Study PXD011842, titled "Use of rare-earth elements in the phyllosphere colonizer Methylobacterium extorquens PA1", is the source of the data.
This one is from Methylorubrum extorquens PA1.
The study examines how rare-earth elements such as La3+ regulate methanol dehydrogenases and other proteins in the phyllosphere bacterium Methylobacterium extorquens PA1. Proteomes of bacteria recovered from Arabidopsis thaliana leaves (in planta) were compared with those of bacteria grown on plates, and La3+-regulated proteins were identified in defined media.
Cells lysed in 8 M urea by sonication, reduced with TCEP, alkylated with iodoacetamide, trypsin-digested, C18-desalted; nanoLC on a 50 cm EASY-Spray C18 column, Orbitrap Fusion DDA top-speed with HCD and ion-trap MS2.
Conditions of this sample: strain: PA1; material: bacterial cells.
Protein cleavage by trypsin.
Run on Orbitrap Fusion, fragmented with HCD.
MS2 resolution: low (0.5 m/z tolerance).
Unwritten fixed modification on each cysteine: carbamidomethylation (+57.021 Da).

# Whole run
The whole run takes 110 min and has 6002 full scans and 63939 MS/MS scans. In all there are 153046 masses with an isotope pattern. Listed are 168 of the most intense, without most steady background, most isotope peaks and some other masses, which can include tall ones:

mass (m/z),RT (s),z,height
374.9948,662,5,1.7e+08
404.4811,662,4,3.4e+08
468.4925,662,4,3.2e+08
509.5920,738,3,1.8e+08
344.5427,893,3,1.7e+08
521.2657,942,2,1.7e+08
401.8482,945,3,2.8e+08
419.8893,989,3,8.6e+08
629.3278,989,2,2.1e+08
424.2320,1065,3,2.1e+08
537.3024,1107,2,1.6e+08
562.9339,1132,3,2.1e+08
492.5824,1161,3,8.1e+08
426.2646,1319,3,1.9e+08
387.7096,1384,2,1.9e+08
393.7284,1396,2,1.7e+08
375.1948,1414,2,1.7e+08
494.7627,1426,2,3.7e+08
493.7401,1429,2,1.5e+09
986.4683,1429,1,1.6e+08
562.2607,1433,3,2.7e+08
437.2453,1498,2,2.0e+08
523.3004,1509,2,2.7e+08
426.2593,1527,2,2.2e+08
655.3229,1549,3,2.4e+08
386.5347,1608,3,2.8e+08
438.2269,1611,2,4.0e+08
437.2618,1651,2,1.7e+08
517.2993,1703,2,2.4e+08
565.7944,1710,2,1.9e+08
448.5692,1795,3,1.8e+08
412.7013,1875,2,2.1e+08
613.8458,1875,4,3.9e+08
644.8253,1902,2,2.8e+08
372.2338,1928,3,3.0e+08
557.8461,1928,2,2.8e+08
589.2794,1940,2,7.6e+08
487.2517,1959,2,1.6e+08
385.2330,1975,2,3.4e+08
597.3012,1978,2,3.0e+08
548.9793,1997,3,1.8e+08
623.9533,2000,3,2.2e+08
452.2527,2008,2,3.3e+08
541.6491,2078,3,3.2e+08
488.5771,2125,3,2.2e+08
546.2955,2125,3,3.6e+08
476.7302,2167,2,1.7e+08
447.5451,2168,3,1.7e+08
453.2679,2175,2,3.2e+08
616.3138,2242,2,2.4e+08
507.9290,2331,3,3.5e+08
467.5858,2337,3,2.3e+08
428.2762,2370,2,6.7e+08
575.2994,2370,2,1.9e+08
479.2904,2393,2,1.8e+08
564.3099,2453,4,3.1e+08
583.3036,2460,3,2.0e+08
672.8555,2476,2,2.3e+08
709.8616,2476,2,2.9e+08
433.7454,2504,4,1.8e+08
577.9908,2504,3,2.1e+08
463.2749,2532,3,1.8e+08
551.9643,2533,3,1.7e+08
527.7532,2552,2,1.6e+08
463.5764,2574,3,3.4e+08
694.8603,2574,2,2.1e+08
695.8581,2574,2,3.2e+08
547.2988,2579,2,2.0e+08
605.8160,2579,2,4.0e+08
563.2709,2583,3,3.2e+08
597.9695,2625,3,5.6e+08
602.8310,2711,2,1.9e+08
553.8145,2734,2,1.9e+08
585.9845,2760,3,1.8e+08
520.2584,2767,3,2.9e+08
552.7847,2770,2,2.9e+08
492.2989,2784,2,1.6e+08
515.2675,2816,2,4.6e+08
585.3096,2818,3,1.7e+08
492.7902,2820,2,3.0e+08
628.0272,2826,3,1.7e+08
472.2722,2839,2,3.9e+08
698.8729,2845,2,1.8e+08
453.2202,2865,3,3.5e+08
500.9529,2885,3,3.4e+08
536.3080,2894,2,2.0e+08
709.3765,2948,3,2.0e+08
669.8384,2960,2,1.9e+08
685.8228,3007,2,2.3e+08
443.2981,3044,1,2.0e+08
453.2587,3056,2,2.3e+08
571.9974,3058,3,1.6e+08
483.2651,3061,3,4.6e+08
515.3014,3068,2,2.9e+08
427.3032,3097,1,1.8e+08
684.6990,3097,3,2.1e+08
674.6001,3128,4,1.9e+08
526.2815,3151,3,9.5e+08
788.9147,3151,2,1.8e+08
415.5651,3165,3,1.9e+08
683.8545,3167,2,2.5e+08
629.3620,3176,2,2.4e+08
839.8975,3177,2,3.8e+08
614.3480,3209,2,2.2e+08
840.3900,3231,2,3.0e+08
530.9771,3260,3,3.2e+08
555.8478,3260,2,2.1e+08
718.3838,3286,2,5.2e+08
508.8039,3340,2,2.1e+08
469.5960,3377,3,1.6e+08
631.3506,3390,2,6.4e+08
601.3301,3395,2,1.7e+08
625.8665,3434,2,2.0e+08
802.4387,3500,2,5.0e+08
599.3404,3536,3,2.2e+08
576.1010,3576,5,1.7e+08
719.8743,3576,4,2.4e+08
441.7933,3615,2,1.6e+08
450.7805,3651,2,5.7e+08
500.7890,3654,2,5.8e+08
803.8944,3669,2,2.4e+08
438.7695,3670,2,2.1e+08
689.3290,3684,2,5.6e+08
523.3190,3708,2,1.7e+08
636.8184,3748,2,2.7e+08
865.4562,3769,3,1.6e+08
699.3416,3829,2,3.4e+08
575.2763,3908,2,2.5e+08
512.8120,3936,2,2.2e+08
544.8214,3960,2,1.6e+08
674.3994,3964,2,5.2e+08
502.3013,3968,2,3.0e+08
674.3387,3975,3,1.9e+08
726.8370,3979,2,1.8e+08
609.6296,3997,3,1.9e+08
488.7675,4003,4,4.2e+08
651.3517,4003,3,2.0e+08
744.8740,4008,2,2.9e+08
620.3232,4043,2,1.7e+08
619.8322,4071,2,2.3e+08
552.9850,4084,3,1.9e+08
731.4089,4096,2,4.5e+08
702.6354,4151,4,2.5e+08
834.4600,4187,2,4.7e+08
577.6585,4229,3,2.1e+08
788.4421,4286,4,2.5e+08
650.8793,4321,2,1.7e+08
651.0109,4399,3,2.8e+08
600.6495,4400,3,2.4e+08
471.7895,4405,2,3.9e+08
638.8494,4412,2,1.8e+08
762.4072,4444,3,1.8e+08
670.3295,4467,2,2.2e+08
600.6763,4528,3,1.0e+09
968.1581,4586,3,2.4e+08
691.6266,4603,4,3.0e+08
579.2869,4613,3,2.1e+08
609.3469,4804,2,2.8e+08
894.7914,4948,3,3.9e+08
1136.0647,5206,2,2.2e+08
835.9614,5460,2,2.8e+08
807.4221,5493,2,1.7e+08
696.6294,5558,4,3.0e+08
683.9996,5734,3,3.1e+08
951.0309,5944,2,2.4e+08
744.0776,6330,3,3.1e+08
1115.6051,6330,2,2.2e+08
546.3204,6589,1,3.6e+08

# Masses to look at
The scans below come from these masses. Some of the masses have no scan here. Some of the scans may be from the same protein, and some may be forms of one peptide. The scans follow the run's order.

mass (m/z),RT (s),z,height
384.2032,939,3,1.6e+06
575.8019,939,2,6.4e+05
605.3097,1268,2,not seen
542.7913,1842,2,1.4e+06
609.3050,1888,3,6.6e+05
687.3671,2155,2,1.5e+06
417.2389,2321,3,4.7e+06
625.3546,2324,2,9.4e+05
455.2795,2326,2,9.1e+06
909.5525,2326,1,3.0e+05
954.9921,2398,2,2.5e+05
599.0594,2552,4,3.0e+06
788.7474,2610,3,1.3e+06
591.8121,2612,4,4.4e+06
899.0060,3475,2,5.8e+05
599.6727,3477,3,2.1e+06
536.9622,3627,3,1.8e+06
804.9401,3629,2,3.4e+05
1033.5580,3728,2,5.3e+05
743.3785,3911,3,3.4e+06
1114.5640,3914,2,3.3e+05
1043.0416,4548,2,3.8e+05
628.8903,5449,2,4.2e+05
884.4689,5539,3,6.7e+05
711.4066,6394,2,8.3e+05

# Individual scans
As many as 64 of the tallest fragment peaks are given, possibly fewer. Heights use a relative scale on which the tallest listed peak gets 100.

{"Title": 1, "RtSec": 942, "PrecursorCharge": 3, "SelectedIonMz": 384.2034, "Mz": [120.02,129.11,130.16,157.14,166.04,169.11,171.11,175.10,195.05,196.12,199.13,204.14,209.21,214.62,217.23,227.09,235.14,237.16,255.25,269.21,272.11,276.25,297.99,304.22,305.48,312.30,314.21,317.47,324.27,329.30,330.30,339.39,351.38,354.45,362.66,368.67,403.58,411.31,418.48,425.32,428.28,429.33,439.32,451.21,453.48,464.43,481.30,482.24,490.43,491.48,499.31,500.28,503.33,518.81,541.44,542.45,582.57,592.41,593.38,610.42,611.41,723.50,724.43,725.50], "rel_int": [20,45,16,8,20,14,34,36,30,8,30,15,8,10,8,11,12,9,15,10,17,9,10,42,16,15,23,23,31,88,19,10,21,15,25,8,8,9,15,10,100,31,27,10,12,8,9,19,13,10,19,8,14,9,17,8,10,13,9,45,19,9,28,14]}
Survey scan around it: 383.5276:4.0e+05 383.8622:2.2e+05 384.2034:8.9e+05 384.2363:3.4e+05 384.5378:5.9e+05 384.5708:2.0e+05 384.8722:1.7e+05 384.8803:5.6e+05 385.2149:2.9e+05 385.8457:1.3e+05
Fragment annotation:
y1 +R 175.10
y2 +P 272.11
y3 +G 329.30
y4 +V 428.28
y5 +I 541.44
b2 +GH 195.05
b3 +E 324.27
b4 +T 425.32
b5 +G 482.24
b6 +Q 610.42
b7 +I 723.50
y4 13C 429.33
b6 13C 611.41
Peptide call: GHETGQIVGPR [confident, 99%]
Protein: UDP-N-acetylmuramoyl-L-alanyl-D-glutamate--2,6-diaminopimelate ligase (murE, B7KU74, Methylorubrum extorquens)

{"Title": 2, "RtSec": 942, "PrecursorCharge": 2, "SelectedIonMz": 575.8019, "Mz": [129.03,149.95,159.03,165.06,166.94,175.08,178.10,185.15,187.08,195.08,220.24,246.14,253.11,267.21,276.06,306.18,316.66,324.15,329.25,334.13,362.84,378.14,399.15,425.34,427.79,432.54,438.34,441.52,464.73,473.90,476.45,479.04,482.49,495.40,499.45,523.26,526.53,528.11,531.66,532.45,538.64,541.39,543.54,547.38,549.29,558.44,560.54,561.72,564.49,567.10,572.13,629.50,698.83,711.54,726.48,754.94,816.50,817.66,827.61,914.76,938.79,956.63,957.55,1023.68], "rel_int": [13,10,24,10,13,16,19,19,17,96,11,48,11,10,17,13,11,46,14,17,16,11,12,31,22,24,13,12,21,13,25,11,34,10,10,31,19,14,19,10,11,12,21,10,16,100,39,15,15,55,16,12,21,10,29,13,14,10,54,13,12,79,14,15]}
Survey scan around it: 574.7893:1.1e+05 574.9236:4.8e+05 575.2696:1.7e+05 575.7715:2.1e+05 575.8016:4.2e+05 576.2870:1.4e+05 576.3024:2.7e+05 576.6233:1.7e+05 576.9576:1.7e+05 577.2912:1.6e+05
Same neutral mass as scan 1, in a different charge state and at about the same time. Recurring here: that scan's b2, b3, b4, b5, y1, y3 and y5.
Fragment annotation:
y1 +R 175.08
y3 +GP 329.25
y5 +IV 541.39
y7 +GQ 726.48
y8 +T 827.61
y9 +E 956.63
y9++ 479.04
y10++ +H 547.38
b2 +GH 195.08
b3 +E 324.15
b4 +T 425.34
b5 +G 482.49
b3-H2O 306.18
p-H2O++ 567.10
y9 13C 957.55
Peptide call: GHETGQIVGPR [confident, 99%]
Protein: UDP-N-acetylmuramoyl-L-alanyl-D-glutamate--2,6-diaminopimelate ligase (murE, B7KU74, Methylorubrum extorquens)

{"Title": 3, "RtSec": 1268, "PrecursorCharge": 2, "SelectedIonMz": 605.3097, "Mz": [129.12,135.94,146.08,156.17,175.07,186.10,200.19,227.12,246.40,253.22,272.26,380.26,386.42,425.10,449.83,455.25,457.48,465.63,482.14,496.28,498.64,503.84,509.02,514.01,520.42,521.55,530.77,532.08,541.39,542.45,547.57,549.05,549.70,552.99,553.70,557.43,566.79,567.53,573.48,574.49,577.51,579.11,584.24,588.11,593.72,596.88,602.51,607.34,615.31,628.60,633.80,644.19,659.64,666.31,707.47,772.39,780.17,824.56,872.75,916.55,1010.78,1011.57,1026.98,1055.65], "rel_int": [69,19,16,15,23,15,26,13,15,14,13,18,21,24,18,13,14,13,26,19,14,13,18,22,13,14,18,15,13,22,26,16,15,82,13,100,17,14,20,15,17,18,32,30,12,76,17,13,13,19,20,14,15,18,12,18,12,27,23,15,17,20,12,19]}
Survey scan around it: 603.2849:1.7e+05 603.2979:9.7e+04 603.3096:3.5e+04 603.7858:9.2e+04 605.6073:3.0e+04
Fragment annotation:
y1 +R 175.07
y2 +P 272.26
y10++ 541.39
b2 +QG 186.10
b6 584.24
Peptide call: QGFGGHKEPPR [fairly confident, 90%]
Protein: Decarboxylating 6-phosphogluconate dehydrogenase (gnd, A0AAX3WGV5, Methylorubrum extorquens)

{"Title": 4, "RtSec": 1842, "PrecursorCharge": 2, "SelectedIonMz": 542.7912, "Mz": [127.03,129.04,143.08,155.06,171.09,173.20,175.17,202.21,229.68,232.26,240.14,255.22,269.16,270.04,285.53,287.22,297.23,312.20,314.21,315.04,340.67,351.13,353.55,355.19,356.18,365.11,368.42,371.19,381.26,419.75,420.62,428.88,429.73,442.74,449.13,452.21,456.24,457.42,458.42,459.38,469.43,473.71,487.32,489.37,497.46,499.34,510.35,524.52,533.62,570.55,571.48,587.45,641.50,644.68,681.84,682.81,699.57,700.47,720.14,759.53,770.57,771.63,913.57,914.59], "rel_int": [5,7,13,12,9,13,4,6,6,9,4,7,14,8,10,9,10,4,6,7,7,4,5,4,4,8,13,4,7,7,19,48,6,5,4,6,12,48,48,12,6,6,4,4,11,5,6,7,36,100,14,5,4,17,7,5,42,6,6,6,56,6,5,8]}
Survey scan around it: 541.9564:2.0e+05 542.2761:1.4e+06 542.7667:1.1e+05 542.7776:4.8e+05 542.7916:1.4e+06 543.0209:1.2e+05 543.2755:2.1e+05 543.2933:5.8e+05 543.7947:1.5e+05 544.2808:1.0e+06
Fragment annotation:
y1 +R 175.17
y2 +G 232.26
y6 570.55
y7 +E 699.57
y8 +A 770.57
b3 +GGS 202.21
b4-H2O 297.23
b5-H2O 368.42
b6-H2O 497.46
a4 287.22
p-H2O++ 533.62
y6 13C 571.48
y7 13C 700.47
y8 13C 771.63
Peptide call: GGSIAEPAAVGR [confident, 99%]
Protein: 2-hydroxychromene-2-carboxylate isomerase (KEC54_12920, A0AAX3WLA9, Methylorubrum extorquens)

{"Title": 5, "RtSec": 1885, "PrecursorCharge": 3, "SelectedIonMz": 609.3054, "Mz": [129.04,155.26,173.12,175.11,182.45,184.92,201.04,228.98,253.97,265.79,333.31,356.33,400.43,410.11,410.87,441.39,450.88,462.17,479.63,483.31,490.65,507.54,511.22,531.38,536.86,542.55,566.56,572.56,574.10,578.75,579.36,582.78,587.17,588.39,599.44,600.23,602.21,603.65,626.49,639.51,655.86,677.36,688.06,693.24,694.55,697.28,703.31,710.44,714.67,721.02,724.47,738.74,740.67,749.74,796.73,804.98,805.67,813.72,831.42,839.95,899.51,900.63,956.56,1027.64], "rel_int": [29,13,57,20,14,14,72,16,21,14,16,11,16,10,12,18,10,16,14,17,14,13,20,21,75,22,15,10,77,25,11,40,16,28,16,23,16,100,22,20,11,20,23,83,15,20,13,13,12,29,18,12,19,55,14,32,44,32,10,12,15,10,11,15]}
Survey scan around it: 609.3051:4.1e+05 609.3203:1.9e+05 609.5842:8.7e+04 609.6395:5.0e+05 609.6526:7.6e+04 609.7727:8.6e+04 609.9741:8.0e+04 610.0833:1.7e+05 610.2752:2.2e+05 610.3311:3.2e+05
Fragment annotation:
y4++ 265.79
y5 +G 587.17
y9 899.51
y10 +G 956.56
y11 +A 1027.64
y12++ +H 582.78
y13++ +I 639.51
y14++ +Y 721.02
y15++ +G 749.74
y16++ +Q 813.72
b2 +AE 201.04
b7++ 400.43
y1-H2O 129.04
y7-H2O 697.28
a2 173.12
p-H2O+++ 603.65
y9 13C 900.63
Peptide call: AEQGYIHAGPSGAGHFVK [confident, 99%]
Protein: Decarboxylating 6-phosphogluconate dehydrogenase (gnd, A0AAX3WGV5, Methylorubrum extorquens)

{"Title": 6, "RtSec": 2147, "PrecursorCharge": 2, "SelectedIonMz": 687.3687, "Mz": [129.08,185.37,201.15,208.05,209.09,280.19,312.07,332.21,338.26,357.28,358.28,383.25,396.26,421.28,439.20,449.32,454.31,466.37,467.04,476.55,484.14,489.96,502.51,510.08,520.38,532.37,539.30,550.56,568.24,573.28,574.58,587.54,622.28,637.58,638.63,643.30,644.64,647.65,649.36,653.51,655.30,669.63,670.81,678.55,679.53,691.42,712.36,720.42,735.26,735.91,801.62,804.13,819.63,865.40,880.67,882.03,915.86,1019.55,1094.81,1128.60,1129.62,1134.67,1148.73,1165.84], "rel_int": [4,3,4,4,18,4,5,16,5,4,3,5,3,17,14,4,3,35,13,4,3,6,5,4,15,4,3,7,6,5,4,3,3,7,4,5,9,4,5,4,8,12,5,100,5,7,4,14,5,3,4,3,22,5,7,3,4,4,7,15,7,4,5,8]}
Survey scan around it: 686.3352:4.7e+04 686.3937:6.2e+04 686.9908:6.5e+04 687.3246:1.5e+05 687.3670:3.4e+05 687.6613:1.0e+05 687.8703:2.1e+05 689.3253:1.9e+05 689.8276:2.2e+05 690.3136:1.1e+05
Fragment annotation:
y5 449.32
y6 +T 550.56
y7 +V 649.36
y8 +A 720.42
y9 +V 819.63
y12 +ETV 1148.73
y6-H2O 532.37
y9-H2O 801.62
b2-NH3 209.09
b3-NH3 338.26
b4-NH3 439.20
b6-NH3 637.58
p-H2O++ 678.55
Peptide call: QPETVVAVTGTSGK [confident, 99%]
Protein: UDP-N-acetylmuramoyl-L-alanyl-D-glutamate--2,6-diaminopimelate ligase (murE, B7KU74, Methylorubrum extorquens)

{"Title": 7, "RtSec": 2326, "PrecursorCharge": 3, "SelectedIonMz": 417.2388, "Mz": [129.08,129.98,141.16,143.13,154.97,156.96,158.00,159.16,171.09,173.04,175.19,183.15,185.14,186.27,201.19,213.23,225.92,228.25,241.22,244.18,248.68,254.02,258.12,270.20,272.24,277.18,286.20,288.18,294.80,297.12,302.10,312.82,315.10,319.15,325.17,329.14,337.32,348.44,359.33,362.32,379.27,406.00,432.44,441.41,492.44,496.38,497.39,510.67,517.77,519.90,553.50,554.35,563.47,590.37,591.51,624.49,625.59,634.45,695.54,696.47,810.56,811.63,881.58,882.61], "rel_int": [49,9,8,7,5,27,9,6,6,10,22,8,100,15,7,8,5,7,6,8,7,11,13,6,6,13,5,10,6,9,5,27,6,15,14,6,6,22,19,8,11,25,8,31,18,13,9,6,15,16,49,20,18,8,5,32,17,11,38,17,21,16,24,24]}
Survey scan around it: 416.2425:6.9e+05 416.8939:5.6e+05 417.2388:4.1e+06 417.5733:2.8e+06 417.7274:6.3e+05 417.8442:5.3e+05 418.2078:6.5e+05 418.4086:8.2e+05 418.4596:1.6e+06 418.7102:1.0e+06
Fragment annotation:
y1 +R 175.19
y2 +I 288.18
y3 +A 359.33
y4 +H 496.38
y4++ 248.68
y5 +G 553.50
y6 +A 624.49
y6++ 312.82
y7 +A 695.54
y7++ 348.44
y8 +D 810.56
y8++ 406.00
y9 +A 881.58
y9++ 441.41
b2 +VI 213.23
b3 +G 270.20
y9-H2O++ 432.44
a2 or b4++ 185.14
y5 13C 554.35
y6 13C 625.59
y7 13C 696.47
Peptide call: VIGVADAAGHAIR [confident, 99%]
Protein: UDP-N-acetylmuramoyl-L-alanyl-D-glutamate--2,6-diaminopimelate ligase (murE, B7KU74, Methylorubrum extorquens)

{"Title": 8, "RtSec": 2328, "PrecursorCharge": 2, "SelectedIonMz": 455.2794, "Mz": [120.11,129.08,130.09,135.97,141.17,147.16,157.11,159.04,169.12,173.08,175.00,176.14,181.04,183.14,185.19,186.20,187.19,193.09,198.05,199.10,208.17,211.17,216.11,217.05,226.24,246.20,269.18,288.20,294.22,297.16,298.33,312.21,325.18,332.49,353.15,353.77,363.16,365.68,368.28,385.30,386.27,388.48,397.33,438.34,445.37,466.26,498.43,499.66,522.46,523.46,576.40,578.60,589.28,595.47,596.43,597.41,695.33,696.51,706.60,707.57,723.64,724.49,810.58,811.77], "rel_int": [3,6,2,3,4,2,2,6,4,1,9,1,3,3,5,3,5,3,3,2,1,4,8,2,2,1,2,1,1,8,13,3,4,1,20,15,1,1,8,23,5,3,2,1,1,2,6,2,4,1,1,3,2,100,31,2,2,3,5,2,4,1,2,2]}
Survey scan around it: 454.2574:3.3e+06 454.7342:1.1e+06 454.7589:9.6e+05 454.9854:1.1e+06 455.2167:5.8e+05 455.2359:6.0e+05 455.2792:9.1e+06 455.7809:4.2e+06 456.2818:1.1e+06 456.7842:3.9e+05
Fragment annotation:
y1 +R 175.00
y3 +PI 385.30
y4 +L 498.43
y5 +P 595.47
y6 +Q 723.64
b2 +VS 187.19
y3-NH3 368.28
b2-H2O 169.12
b3-H2O 297.16
y5++ or b3-NH3 298.33
y3 13C 386.27
y5 13C 596.43
y6 13C 724.49
Peptide call: VSQPLPIR [confident, 99%]
Protein: Uncharacterized protein (KEC54_15225, A0A1P8QTL5, Methylorubrum extorquens)

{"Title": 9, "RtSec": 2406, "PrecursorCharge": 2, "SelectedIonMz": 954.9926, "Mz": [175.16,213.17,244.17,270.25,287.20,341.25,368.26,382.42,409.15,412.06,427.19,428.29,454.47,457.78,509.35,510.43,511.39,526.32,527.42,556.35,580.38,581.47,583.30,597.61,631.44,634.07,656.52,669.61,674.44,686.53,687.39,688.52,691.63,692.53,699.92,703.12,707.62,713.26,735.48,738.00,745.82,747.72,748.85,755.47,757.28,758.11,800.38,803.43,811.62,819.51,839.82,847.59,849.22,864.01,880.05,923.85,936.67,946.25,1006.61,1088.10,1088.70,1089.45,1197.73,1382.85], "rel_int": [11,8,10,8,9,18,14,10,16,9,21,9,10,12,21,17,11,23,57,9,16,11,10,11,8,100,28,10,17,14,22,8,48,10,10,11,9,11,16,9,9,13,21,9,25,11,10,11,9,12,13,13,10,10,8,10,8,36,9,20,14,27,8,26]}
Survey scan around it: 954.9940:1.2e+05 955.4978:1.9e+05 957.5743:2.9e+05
Fragment annotation:
y1 +R 175.16
y5 527.42
y6 +E 656.52
y11++ 634.07
y12++ +D 691.63
y15++ +VTD 849.22
b2 +VI 213.17
b7 757.28
b12 1382.85
y2-H2O 270.25
y3-H2O 341.25
y5-H2O 509.35
p-H2O++ 946.25
b7 13C 758.11
Peptide call: VIVTDDNPRNEEPAAIR [confident, 99%]
Protein: UDP-N-acetylmuramoyl-L-alanyl-D-glutamate--2,6-diaminopimelate ligase (murE, B7KU74, Methylorubrum extorquens)

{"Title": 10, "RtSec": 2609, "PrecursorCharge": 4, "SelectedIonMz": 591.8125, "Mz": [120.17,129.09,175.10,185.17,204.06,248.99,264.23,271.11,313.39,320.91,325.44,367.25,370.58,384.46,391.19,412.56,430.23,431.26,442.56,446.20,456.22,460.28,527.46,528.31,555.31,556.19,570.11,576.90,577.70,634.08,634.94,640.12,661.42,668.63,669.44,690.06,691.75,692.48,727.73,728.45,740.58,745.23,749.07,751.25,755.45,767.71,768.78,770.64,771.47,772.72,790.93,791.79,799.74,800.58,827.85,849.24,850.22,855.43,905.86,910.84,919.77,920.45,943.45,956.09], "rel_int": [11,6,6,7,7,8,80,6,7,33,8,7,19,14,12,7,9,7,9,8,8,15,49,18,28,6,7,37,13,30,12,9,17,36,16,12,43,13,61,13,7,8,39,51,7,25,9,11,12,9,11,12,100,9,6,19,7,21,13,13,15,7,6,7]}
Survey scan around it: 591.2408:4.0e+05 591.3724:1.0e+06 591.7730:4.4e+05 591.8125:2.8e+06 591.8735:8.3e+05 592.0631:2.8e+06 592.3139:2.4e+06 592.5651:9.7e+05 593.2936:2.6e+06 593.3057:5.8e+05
Relative to scan 9, this peptide measures about 455.25 Da heavier. Recurring here: scan 9's y1, y5, y11++, y12++ and y15++. Shifted by that mass: that scan's b2 to 668.63 (b6 here).
Fragment annotation:
y1 +R 175.10
y4 +AAI 430.23
y5 +P 527.46
y5++ 264.23
y10++ 576.90
y11++ +N 634.08
y12++ +D 691.75
y13++ +D 749.07
y14++ +T 799.74
y15++ +V 849.24
y16++ +I 905.86
y19+++ +DRV 727.73
y20+++ +A 751.25
b2 +LA 185.17
b4 +DR 456.22
b5 +V 555.31
b6 +I 668.63
b7 +V 767.71
b7++ 384.46
b15++ 855.43
b16++ +E 919.77
y5 13C 528.31
b5 13C 556.19
b6 13C 669.44
b7 13C 768.78
Peptide call: LADRVIVTDDNPRNEEPAAIR [confident, 99%]
Protein: UDP-N-acetylmuramoyl-L-alanyl-D-glutamate--2,6-diaminopimelate ligase (murE, B7KU74, Methylorubrum extorquens)

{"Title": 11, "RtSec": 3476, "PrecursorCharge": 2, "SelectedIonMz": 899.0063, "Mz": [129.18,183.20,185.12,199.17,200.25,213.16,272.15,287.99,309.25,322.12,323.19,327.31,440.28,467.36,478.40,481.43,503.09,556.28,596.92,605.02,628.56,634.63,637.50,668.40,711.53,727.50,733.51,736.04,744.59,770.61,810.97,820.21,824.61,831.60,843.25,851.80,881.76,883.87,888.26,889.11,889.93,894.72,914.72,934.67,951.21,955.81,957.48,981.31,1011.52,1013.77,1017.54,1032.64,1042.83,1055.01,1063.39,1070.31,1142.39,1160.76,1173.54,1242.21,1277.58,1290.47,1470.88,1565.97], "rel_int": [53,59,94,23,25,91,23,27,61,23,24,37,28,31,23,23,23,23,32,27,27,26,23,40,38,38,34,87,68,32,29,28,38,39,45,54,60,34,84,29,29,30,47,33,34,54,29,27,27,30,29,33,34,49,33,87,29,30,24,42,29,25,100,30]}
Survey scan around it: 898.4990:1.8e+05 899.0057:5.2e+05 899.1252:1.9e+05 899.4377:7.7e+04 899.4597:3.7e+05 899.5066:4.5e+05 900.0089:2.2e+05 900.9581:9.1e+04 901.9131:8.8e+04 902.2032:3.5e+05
Fragment annotation:
y8 744.59
y10 +AV 914.72
y11 +V 1013.77
y12 +F 1160.76
y16 1470.88
y16++ 736.04
b3 +KVV 327.31
b5 +PG 481.43
b7 +GV 637.50
b9 +FV 883.87
b17 1565.97
b3-H2O 309.25
a2 200.25
Peptide call: KVVPGGVFVAVPGTAADGR [fairly confident, 90%]
Protein: UDP-N-acetylmuramoyl-L-alanyl-D-glutamate--2,6-diaminopimelate ligase (murE, B7KU74, Methylorubrum extorquens)

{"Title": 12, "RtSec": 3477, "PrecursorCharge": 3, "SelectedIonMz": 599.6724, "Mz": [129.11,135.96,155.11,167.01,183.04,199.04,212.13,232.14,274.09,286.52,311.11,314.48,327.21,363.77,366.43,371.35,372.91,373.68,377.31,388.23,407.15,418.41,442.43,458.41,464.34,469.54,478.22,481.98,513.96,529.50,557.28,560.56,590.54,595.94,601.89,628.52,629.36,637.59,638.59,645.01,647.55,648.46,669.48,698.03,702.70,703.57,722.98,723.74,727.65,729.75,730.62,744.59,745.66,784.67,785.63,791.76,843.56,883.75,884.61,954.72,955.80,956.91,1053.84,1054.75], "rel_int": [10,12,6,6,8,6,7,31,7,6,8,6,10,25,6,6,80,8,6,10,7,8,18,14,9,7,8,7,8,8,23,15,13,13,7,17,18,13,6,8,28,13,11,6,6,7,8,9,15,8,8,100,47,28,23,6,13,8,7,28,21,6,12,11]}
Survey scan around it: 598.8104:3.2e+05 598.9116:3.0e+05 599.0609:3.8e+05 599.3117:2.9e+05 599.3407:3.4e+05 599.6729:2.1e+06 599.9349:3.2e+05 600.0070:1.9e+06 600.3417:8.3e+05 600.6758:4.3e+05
The same neutral mass as scan 11, at another charge and at about the same time. The peaks in common include scan 11's b7, b9 and y8.
Fragment annotation:
y2 +GR 232.14
y4 +AD 418.41
y6 +TA 590.54
y7 +G 647.55
y8 +P 744.59
y8++ 372.91
y9 +V 843.56
b7 637.59
b8 +F 784.67
b9 +V 883.75
b9++ 442.43
b10 +A 954.72
b10++ 478.22
b11 +V 1053.84
b7 13C 638.59
y7 13C 648.46
y8 13C 745.66
b10 13C 955.80
Peptide call: KVVPGGVFVAVPGTAADGR [confident, 99%]
Protein: UDP-N-acetylmuramoyl-L-alanyl-D-glutamate--2,6-diaminopimelate ligase (murE, B7KU74, Methylorubrum extorquens)

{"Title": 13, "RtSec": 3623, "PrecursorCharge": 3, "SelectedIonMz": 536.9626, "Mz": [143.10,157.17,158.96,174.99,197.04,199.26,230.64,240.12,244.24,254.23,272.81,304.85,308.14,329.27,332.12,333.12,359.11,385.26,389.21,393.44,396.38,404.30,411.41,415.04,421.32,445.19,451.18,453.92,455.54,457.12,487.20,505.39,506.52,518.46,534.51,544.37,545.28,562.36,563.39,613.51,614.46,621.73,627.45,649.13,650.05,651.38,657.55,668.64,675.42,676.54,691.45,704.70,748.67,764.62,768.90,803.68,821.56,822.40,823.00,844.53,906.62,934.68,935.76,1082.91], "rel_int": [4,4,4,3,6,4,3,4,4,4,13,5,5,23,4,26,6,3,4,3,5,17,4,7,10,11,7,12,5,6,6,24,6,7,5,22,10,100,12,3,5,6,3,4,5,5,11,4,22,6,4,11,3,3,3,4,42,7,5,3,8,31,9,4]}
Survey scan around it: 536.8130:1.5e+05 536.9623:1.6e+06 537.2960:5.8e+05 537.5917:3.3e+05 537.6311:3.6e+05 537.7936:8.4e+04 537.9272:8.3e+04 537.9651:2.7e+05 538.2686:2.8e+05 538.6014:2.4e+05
Fragment annotation:
y3 +GTR 333.12
y4 +A 404.30
y5 +T 505.39
y6 +G 562.36
y7 +L 675.42
y13++ 651.38
b3 +VAH 308.14
b4 +L 421.32
b5 +L 534.51
b8 +DDG 821.56
b8++ 411.41
b9 +L 934.68
y1-H2O 157.17
a2 143.10
y5 13C 506.52
y6 13C 563.39
y7 13C 676.54
b8 13C 822.40
b9 13C 935.76
Peptide call: VAHLLDDGLLGTAGTR [confident, 99%]
Protein: Hydrogenobyrinate a,c-diamide synthase (cobB, A0AAX3WK85, Methylorubrum extorquens)

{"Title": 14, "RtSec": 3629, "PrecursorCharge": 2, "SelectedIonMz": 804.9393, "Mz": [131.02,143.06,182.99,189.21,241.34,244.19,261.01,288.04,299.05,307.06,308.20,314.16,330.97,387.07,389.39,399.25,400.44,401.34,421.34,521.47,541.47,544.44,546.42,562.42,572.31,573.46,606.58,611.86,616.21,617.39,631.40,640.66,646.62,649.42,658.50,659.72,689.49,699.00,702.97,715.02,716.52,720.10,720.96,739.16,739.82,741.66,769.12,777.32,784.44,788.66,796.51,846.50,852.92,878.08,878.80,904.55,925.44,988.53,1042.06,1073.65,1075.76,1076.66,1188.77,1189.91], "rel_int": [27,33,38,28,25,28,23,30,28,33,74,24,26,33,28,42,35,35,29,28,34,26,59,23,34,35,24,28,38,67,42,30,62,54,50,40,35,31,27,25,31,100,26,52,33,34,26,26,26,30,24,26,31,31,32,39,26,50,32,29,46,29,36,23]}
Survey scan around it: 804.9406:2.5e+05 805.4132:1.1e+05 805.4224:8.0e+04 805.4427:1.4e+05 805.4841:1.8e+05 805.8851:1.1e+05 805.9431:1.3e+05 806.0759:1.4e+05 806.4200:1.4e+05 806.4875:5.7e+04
Same neutral mass as scan 13, in a different charge state and at about the same time. Recurring here: scan 13's b3, b4 and y6.
Fragment annotation:
y6 562.42
y8 +LL 788.66
y11 +DDG 1075.76
y12 +L 1188.77
y14++ +HL 720.10
b3 +VAH 308.20
b4 +L 421.34
b6 +LD 649.42
y6-H2O 544.44
b6-H2O 631.40
a2 143.06
y11 13C 1076.66
y12 13C 1189.91
Peptide call: VAHLLDDGLLGTAGTR [fairly confident, 90%]
Protein: Hydrogenobyrinate a,c-diamide synthase (cobB, A0AAX3WK85, Methylorubrum extorquens)

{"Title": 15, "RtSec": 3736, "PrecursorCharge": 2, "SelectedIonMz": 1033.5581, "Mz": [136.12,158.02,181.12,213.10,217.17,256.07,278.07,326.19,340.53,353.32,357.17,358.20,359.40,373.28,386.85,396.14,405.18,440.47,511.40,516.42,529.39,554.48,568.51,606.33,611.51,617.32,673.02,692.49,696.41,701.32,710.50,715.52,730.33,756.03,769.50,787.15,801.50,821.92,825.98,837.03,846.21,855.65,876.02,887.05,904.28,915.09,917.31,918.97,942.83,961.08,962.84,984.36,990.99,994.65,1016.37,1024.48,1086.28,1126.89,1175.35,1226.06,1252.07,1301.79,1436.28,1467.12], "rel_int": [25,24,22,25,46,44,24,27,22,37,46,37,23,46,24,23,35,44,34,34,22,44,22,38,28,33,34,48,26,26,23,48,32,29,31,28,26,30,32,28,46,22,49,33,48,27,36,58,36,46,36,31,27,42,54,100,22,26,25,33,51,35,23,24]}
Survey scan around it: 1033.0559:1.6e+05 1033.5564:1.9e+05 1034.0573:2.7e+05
Fragment annotation:
y6 715.52
b3 +AAI 256.07
b5 +LA 440.47
b6 +A 511.40
p-H2O++ 1024.48
Peptide call: AAILAAAPGAEEIGDRAEAIR at M+1 [leaning, 80%]
Protein: UDP-N-acetylmuramoyl-L-alanyl-D-glutamate--2,6-diaminopimelate ligase (murE, B7KU74, Methylorubrum extorquens), if the peptide is right

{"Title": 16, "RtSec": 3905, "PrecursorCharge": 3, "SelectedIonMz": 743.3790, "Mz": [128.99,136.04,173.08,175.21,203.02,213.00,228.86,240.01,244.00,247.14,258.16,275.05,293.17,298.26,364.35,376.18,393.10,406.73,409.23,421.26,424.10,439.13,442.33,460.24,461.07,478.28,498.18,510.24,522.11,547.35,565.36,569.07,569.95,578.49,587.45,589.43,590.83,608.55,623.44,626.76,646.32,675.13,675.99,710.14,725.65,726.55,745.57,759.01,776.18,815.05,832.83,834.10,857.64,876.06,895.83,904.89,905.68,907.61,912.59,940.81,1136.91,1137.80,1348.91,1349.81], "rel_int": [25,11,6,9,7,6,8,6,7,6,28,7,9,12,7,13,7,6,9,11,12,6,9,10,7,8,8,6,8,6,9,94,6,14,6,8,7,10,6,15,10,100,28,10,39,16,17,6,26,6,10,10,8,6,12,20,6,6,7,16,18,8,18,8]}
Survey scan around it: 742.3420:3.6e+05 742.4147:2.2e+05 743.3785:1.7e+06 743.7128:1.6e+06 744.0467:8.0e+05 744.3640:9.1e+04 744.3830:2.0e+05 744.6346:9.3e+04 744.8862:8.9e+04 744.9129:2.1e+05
Fragment annotation:
y1 +R 175.21
y5 589.43
y8 +TLH 940.81
y10 +PV 1136.91
y10++ 569.07
y11++ +D 626.76
y12 +P 1348.91
y12++ 675.13
y13++ +T 725.65
y14++ +T 776.18
y15++ +L 832.83
y17++ +GS 904.89
b2 +GA 128.99
b3 +Q(+0.98) 258.16
b4 +Y 421.26
b5 +G 478.28
b6 +S 565.36
y4-H2O 442.33
y17-H2O++ 895.83
y4 or b5-H2O 460.24
immonium Y 136.04
y10 13C 1137.80
y12 13C 1349.81
Peptide call: GAQ(+0.98)YGSLTTPDPVTLHETLAR [confident, 98%]
Protein: UDP-N-acetylmuramoyl-L-alanyl-D-glutamate--2,6-diaminopimelate ligase (murE, B7KU74, Methylorubrum extorquens)

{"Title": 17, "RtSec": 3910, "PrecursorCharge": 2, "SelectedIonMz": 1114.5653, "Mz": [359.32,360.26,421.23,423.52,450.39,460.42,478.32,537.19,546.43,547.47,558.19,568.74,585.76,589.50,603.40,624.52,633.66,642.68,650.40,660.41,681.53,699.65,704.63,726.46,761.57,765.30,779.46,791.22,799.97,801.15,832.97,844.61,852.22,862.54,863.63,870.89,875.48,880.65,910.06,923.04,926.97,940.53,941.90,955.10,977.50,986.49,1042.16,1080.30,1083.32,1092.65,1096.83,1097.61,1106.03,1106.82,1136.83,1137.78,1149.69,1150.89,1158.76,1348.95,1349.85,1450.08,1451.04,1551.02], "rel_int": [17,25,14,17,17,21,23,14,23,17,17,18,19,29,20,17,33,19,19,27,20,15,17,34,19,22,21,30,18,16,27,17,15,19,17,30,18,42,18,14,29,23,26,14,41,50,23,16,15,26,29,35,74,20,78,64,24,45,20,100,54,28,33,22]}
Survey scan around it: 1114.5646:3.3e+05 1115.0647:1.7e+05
The same neutral mass as scan 16, at another charge and at about the same time. The peaks in common include scan 16's b4, b5, y5, y8, y10 and y12.
Fragment annotation:
y3 +LAR 359.32
y5 +ET 589.50
y6 +H 726.46
y8 +TL 940.53
y10 +PV 1136.83
y12 +PD 1348.95
y13 +T 1450.08
y14 +T 1551.02
y18++ 986.49
b4 421.23
b5 +G 478.32
b8 +SLT 779.46
b9 +T 880.65
b10 +P 977.50
b11 +D 1092.65
b7-H2O 660.41
b8-H2O 761.57
b9-H2O 862.54
a5 450.39
a7 650.40
y4 or b5-H2O 460.42
p-H2O++ 1106.03
y10 13C 1137.78
y12 13C 1349.85
Peptide call: GAQ(+0.98)YGSLTTPDPVTLHETLAR [leaning, 75%]
Protein: UDP-N-acetylmuramoyl-L-alanyl-D-glutamate--2,6-diaminopimelate ligase (murE, B7KU74, Methylorubrum extorquens), if the peptide is right

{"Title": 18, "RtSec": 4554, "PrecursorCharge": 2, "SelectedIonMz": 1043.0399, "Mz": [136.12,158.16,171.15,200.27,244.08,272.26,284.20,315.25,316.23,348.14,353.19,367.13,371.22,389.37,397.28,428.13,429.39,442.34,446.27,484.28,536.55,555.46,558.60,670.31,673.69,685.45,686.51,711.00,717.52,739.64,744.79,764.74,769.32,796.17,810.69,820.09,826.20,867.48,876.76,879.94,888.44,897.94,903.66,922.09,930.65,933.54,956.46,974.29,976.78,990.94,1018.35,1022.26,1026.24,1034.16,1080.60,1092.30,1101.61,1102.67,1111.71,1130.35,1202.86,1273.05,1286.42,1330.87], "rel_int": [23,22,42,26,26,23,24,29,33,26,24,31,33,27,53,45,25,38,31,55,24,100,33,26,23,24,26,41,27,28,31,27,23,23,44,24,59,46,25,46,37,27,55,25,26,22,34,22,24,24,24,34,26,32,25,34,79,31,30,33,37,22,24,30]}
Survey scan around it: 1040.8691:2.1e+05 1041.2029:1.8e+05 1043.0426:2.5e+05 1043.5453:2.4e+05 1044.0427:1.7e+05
Fragment annotation:
y9 933.54
y11 +PA 1101.61
y12 +T 1202.86
y14 +GA 1330.87
b2 +AV 171.15
b4 +EA 371.22
b5 +L 484.28
b6 +A 555.46
y2-H2O 200.27
b4-H2O 353.19
a3 or y3-NH3 272.26
p-H2O++ 1034.16
y11 13C 1102.67
Peptide call: AVEALAAEGATPASSLEDLAAK [fairly confident, 90%]
Protein: Decarboxylating 6-phosphogluconate dehydrogenase (gnd, A0AAX3WGV5, Methylorubrum extorquens)

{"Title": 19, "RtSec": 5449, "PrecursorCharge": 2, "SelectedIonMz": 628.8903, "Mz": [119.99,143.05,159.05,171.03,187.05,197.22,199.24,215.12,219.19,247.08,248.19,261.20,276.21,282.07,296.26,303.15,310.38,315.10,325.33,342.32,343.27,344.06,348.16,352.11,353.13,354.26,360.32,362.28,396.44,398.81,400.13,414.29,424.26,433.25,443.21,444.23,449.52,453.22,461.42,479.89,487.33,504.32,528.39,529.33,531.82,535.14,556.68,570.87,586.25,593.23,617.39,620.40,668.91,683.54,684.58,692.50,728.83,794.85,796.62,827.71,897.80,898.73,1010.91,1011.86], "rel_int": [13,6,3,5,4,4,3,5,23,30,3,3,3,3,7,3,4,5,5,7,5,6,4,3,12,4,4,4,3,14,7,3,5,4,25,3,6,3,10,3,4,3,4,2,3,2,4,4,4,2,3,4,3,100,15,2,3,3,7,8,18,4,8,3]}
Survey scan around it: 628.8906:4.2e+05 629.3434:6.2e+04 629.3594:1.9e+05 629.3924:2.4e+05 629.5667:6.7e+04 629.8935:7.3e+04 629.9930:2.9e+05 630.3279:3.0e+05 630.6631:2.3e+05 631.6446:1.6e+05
Fragment annotation:
y2 +QR 303.15
y4 +LA 487.33
y6 +PV 683.54
y7 +L 796.62
y7++ 398.81
y8 +T 897.80
b2 +FV 247.08
b3 +I 360.32
b4 +T 461.42
b4-H2O 443.21
a2 219.19
b4-H2O 13C 444.23
y6 13C 684.58
y8 13C 898.73
Peptide call: FVITLPVLAQR [confident, 99%]
Protein: histidine kinase (BK022_02905, A0A1S1P4B9, Methylorubrum extorquens)

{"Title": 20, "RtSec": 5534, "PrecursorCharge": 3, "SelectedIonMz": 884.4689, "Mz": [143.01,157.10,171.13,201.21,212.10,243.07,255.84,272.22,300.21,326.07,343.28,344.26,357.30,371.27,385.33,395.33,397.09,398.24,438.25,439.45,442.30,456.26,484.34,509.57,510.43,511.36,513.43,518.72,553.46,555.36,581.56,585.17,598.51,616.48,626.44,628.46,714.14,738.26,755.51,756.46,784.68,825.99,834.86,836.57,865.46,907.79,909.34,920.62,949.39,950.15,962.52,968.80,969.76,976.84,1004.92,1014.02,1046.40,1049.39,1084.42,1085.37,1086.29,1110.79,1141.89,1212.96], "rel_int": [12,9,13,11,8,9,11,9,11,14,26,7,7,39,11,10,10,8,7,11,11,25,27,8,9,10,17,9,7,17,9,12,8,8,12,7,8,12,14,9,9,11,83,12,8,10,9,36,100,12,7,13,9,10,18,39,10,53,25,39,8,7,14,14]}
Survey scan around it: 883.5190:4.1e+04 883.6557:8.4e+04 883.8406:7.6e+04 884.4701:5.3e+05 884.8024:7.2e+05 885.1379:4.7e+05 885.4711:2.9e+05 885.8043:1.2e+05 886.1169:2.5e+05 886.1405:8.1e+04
Compared with scan 18, this peptide measures about 566.32 Da heavier. The peaks in common include that scan's b2, b4, b5 and b6.
Fragment annotation:
y2 +PR 272.22
y3 +A 343.28
y6++ +KLE 357.30
y9 +LAA 968.80
y16++ 834.86
y18++ +AT 920.62
y19++ +G 949.39
y20++ +E 1014.02
y21++ +A 1049.39
b2 +AV 171.13
b3 +E 300.21
b4 +A 371.27
b5 +L 484.34
b6 +A 555.36
b7 +A 626.44
b8 +E 755.51
b10-H2O 865.46
b8 13C 756.46
y9 13C 969.76
Peptide call: AVEALAAEGATPASSLEDLAAKLEAPR [confident, 99%]
Protein: Decarboxylating 6-phosphogluconate dehydrogenase (gnd, A0AAX3WGV5, Methylorubrum extorquens)

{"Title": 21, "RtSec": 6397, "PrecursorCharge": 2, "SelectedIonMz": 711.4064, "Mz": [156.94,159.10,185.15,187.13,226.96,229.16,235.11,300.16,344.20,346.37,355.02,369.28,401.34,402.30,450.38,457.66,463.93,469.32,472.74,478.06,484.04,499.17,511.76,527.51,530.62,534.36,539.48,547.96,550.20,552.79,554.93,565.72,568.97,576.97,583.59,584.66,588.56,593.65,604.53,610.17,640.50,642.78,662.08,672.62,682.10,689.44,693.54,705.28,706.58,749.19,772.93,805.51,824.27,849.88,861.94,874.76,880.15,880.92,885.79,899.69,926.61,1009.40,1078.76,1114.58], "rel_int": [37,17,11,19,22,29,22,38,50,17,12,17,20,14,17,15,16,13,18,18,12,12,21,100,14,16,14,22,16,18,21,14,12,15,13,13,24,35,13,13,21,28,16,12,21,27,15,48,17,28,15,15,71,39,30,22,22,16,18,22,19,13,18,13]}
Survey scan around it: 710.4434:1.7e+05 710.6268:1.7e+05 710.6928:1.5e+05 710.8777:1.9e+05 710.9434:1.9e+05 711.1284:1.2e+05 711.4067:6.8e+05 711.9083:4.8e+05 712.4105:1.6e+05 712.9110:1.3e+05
Fragment annotation:
y5 527.51
y6 +I 640.50
y8 +SF 874.76
b2 +AL 185.15
b3 +D 300.16
a2 156.94
Peptide call: ALDFTSFIPGLIK [fairly confident, 90%]
Protein: histidine kinase (BK022_02905, A0A1S1P4B9, Methylorubrum extorquens)

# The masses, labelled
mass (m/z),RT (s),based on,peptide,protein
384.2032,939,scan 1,GHETGQIVGPR,murE
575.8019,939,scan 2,GHETGQIVGPR,murE
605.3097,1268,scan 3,QGFGGHKEPPR,gnd
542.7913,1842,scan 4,GGSIAEPAAVGR,2-hydroxychromene-2-carboxylate isomerase (A0AAX3WLA9)
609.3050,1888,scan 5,AEQGYIHAGPSGAGHFVK,gnd
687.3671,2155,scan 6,QPETVVAVTGTSGK,murE
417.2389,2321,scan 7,VIGVADAAGHAIR,murE
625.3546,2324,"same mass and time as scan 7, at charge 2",VIGVADAAGHAIR,murE
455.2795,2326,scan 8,VSQPLPIR,Uncharacterized protein (A0A1P8QTL5)
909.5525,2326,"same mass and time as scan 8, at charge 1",VSQPLPIR,Uncharacterized protein (A0A1P8QTL5)
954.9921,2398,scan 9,VIVTDDNPRNEEPAAIR,murE
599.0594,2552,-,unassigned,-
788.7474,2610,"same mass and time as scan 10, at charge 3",LADRVIVTDDNPRNEEPAAIR,murE
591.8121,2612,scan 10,LADRVIVTDDNPRNEEPAAIR,murE
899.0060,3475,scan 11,KVVPGGVFVAVPGTAADGR,murE
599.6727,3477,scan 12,KVVPGGVFVAVPGTAADGR,murE
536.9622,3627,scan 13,VAHLLDDGLLGTAGTR,cobB
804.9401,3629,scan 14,VAHLLDDGLLGTAGTR,cobB
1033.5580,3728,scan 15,AAILAAAPGAEEIGDRAEAIR at M+1 (uncertain),"murE, if the peptide is right"
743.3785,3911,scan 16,GAQ(+0.98)YGSLTTPDPVTLHETLAR,murE
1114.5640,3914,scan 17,GAQ(+0.98)YGSLTTPDPVTLHETLAR (uncertain),"murE, if the peptide is right"
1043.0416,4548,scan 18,AVEALAAEGATPASSLEDLAAK,gnd
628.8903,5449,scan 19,FVITLPVLAQR,histidine kinase (A0A1S1P4B9)
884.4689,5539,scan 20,AVEALAAEGATPASSLEDLAAKLEAPR,gnd
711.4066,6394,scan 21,ALDFTSFIPGLIK,histidine kinase (A0A1S1P4B9)

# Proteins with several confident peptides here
- Scans 1, 2, 6, 7, 9, 10, 11, 12 and 16: 7 peptides of UDP-N-acetylmuramoyl-L-alanyl-D-glutamate--2,6-diaminopimelate ligase (murE, B7KU74, Methylorubrum extorquens). These scans cover residues 36-54, 105-118, 149-169, 249-261, 404-424 and 463-473 of its 492 residues. Scans 15 and 17 may belong here too.
- Scans 3, 5, 18 and 20: 4 peptides of Decarboxylating 6-phosphogluconate dehydrogenase (gnd, A0AAX3WGV5, Methylorubrum extorquens). These scans cover residues 35-61, 172-189 and 315-325 of its 330 residues.
- Scans 19 and 21: 2 peptides of histidine kinase (BK022_02905, A0A1S1P4B9, Methylorubrum extorquens). These scans cover residues 392-404 and 539-549 of its 695 residues.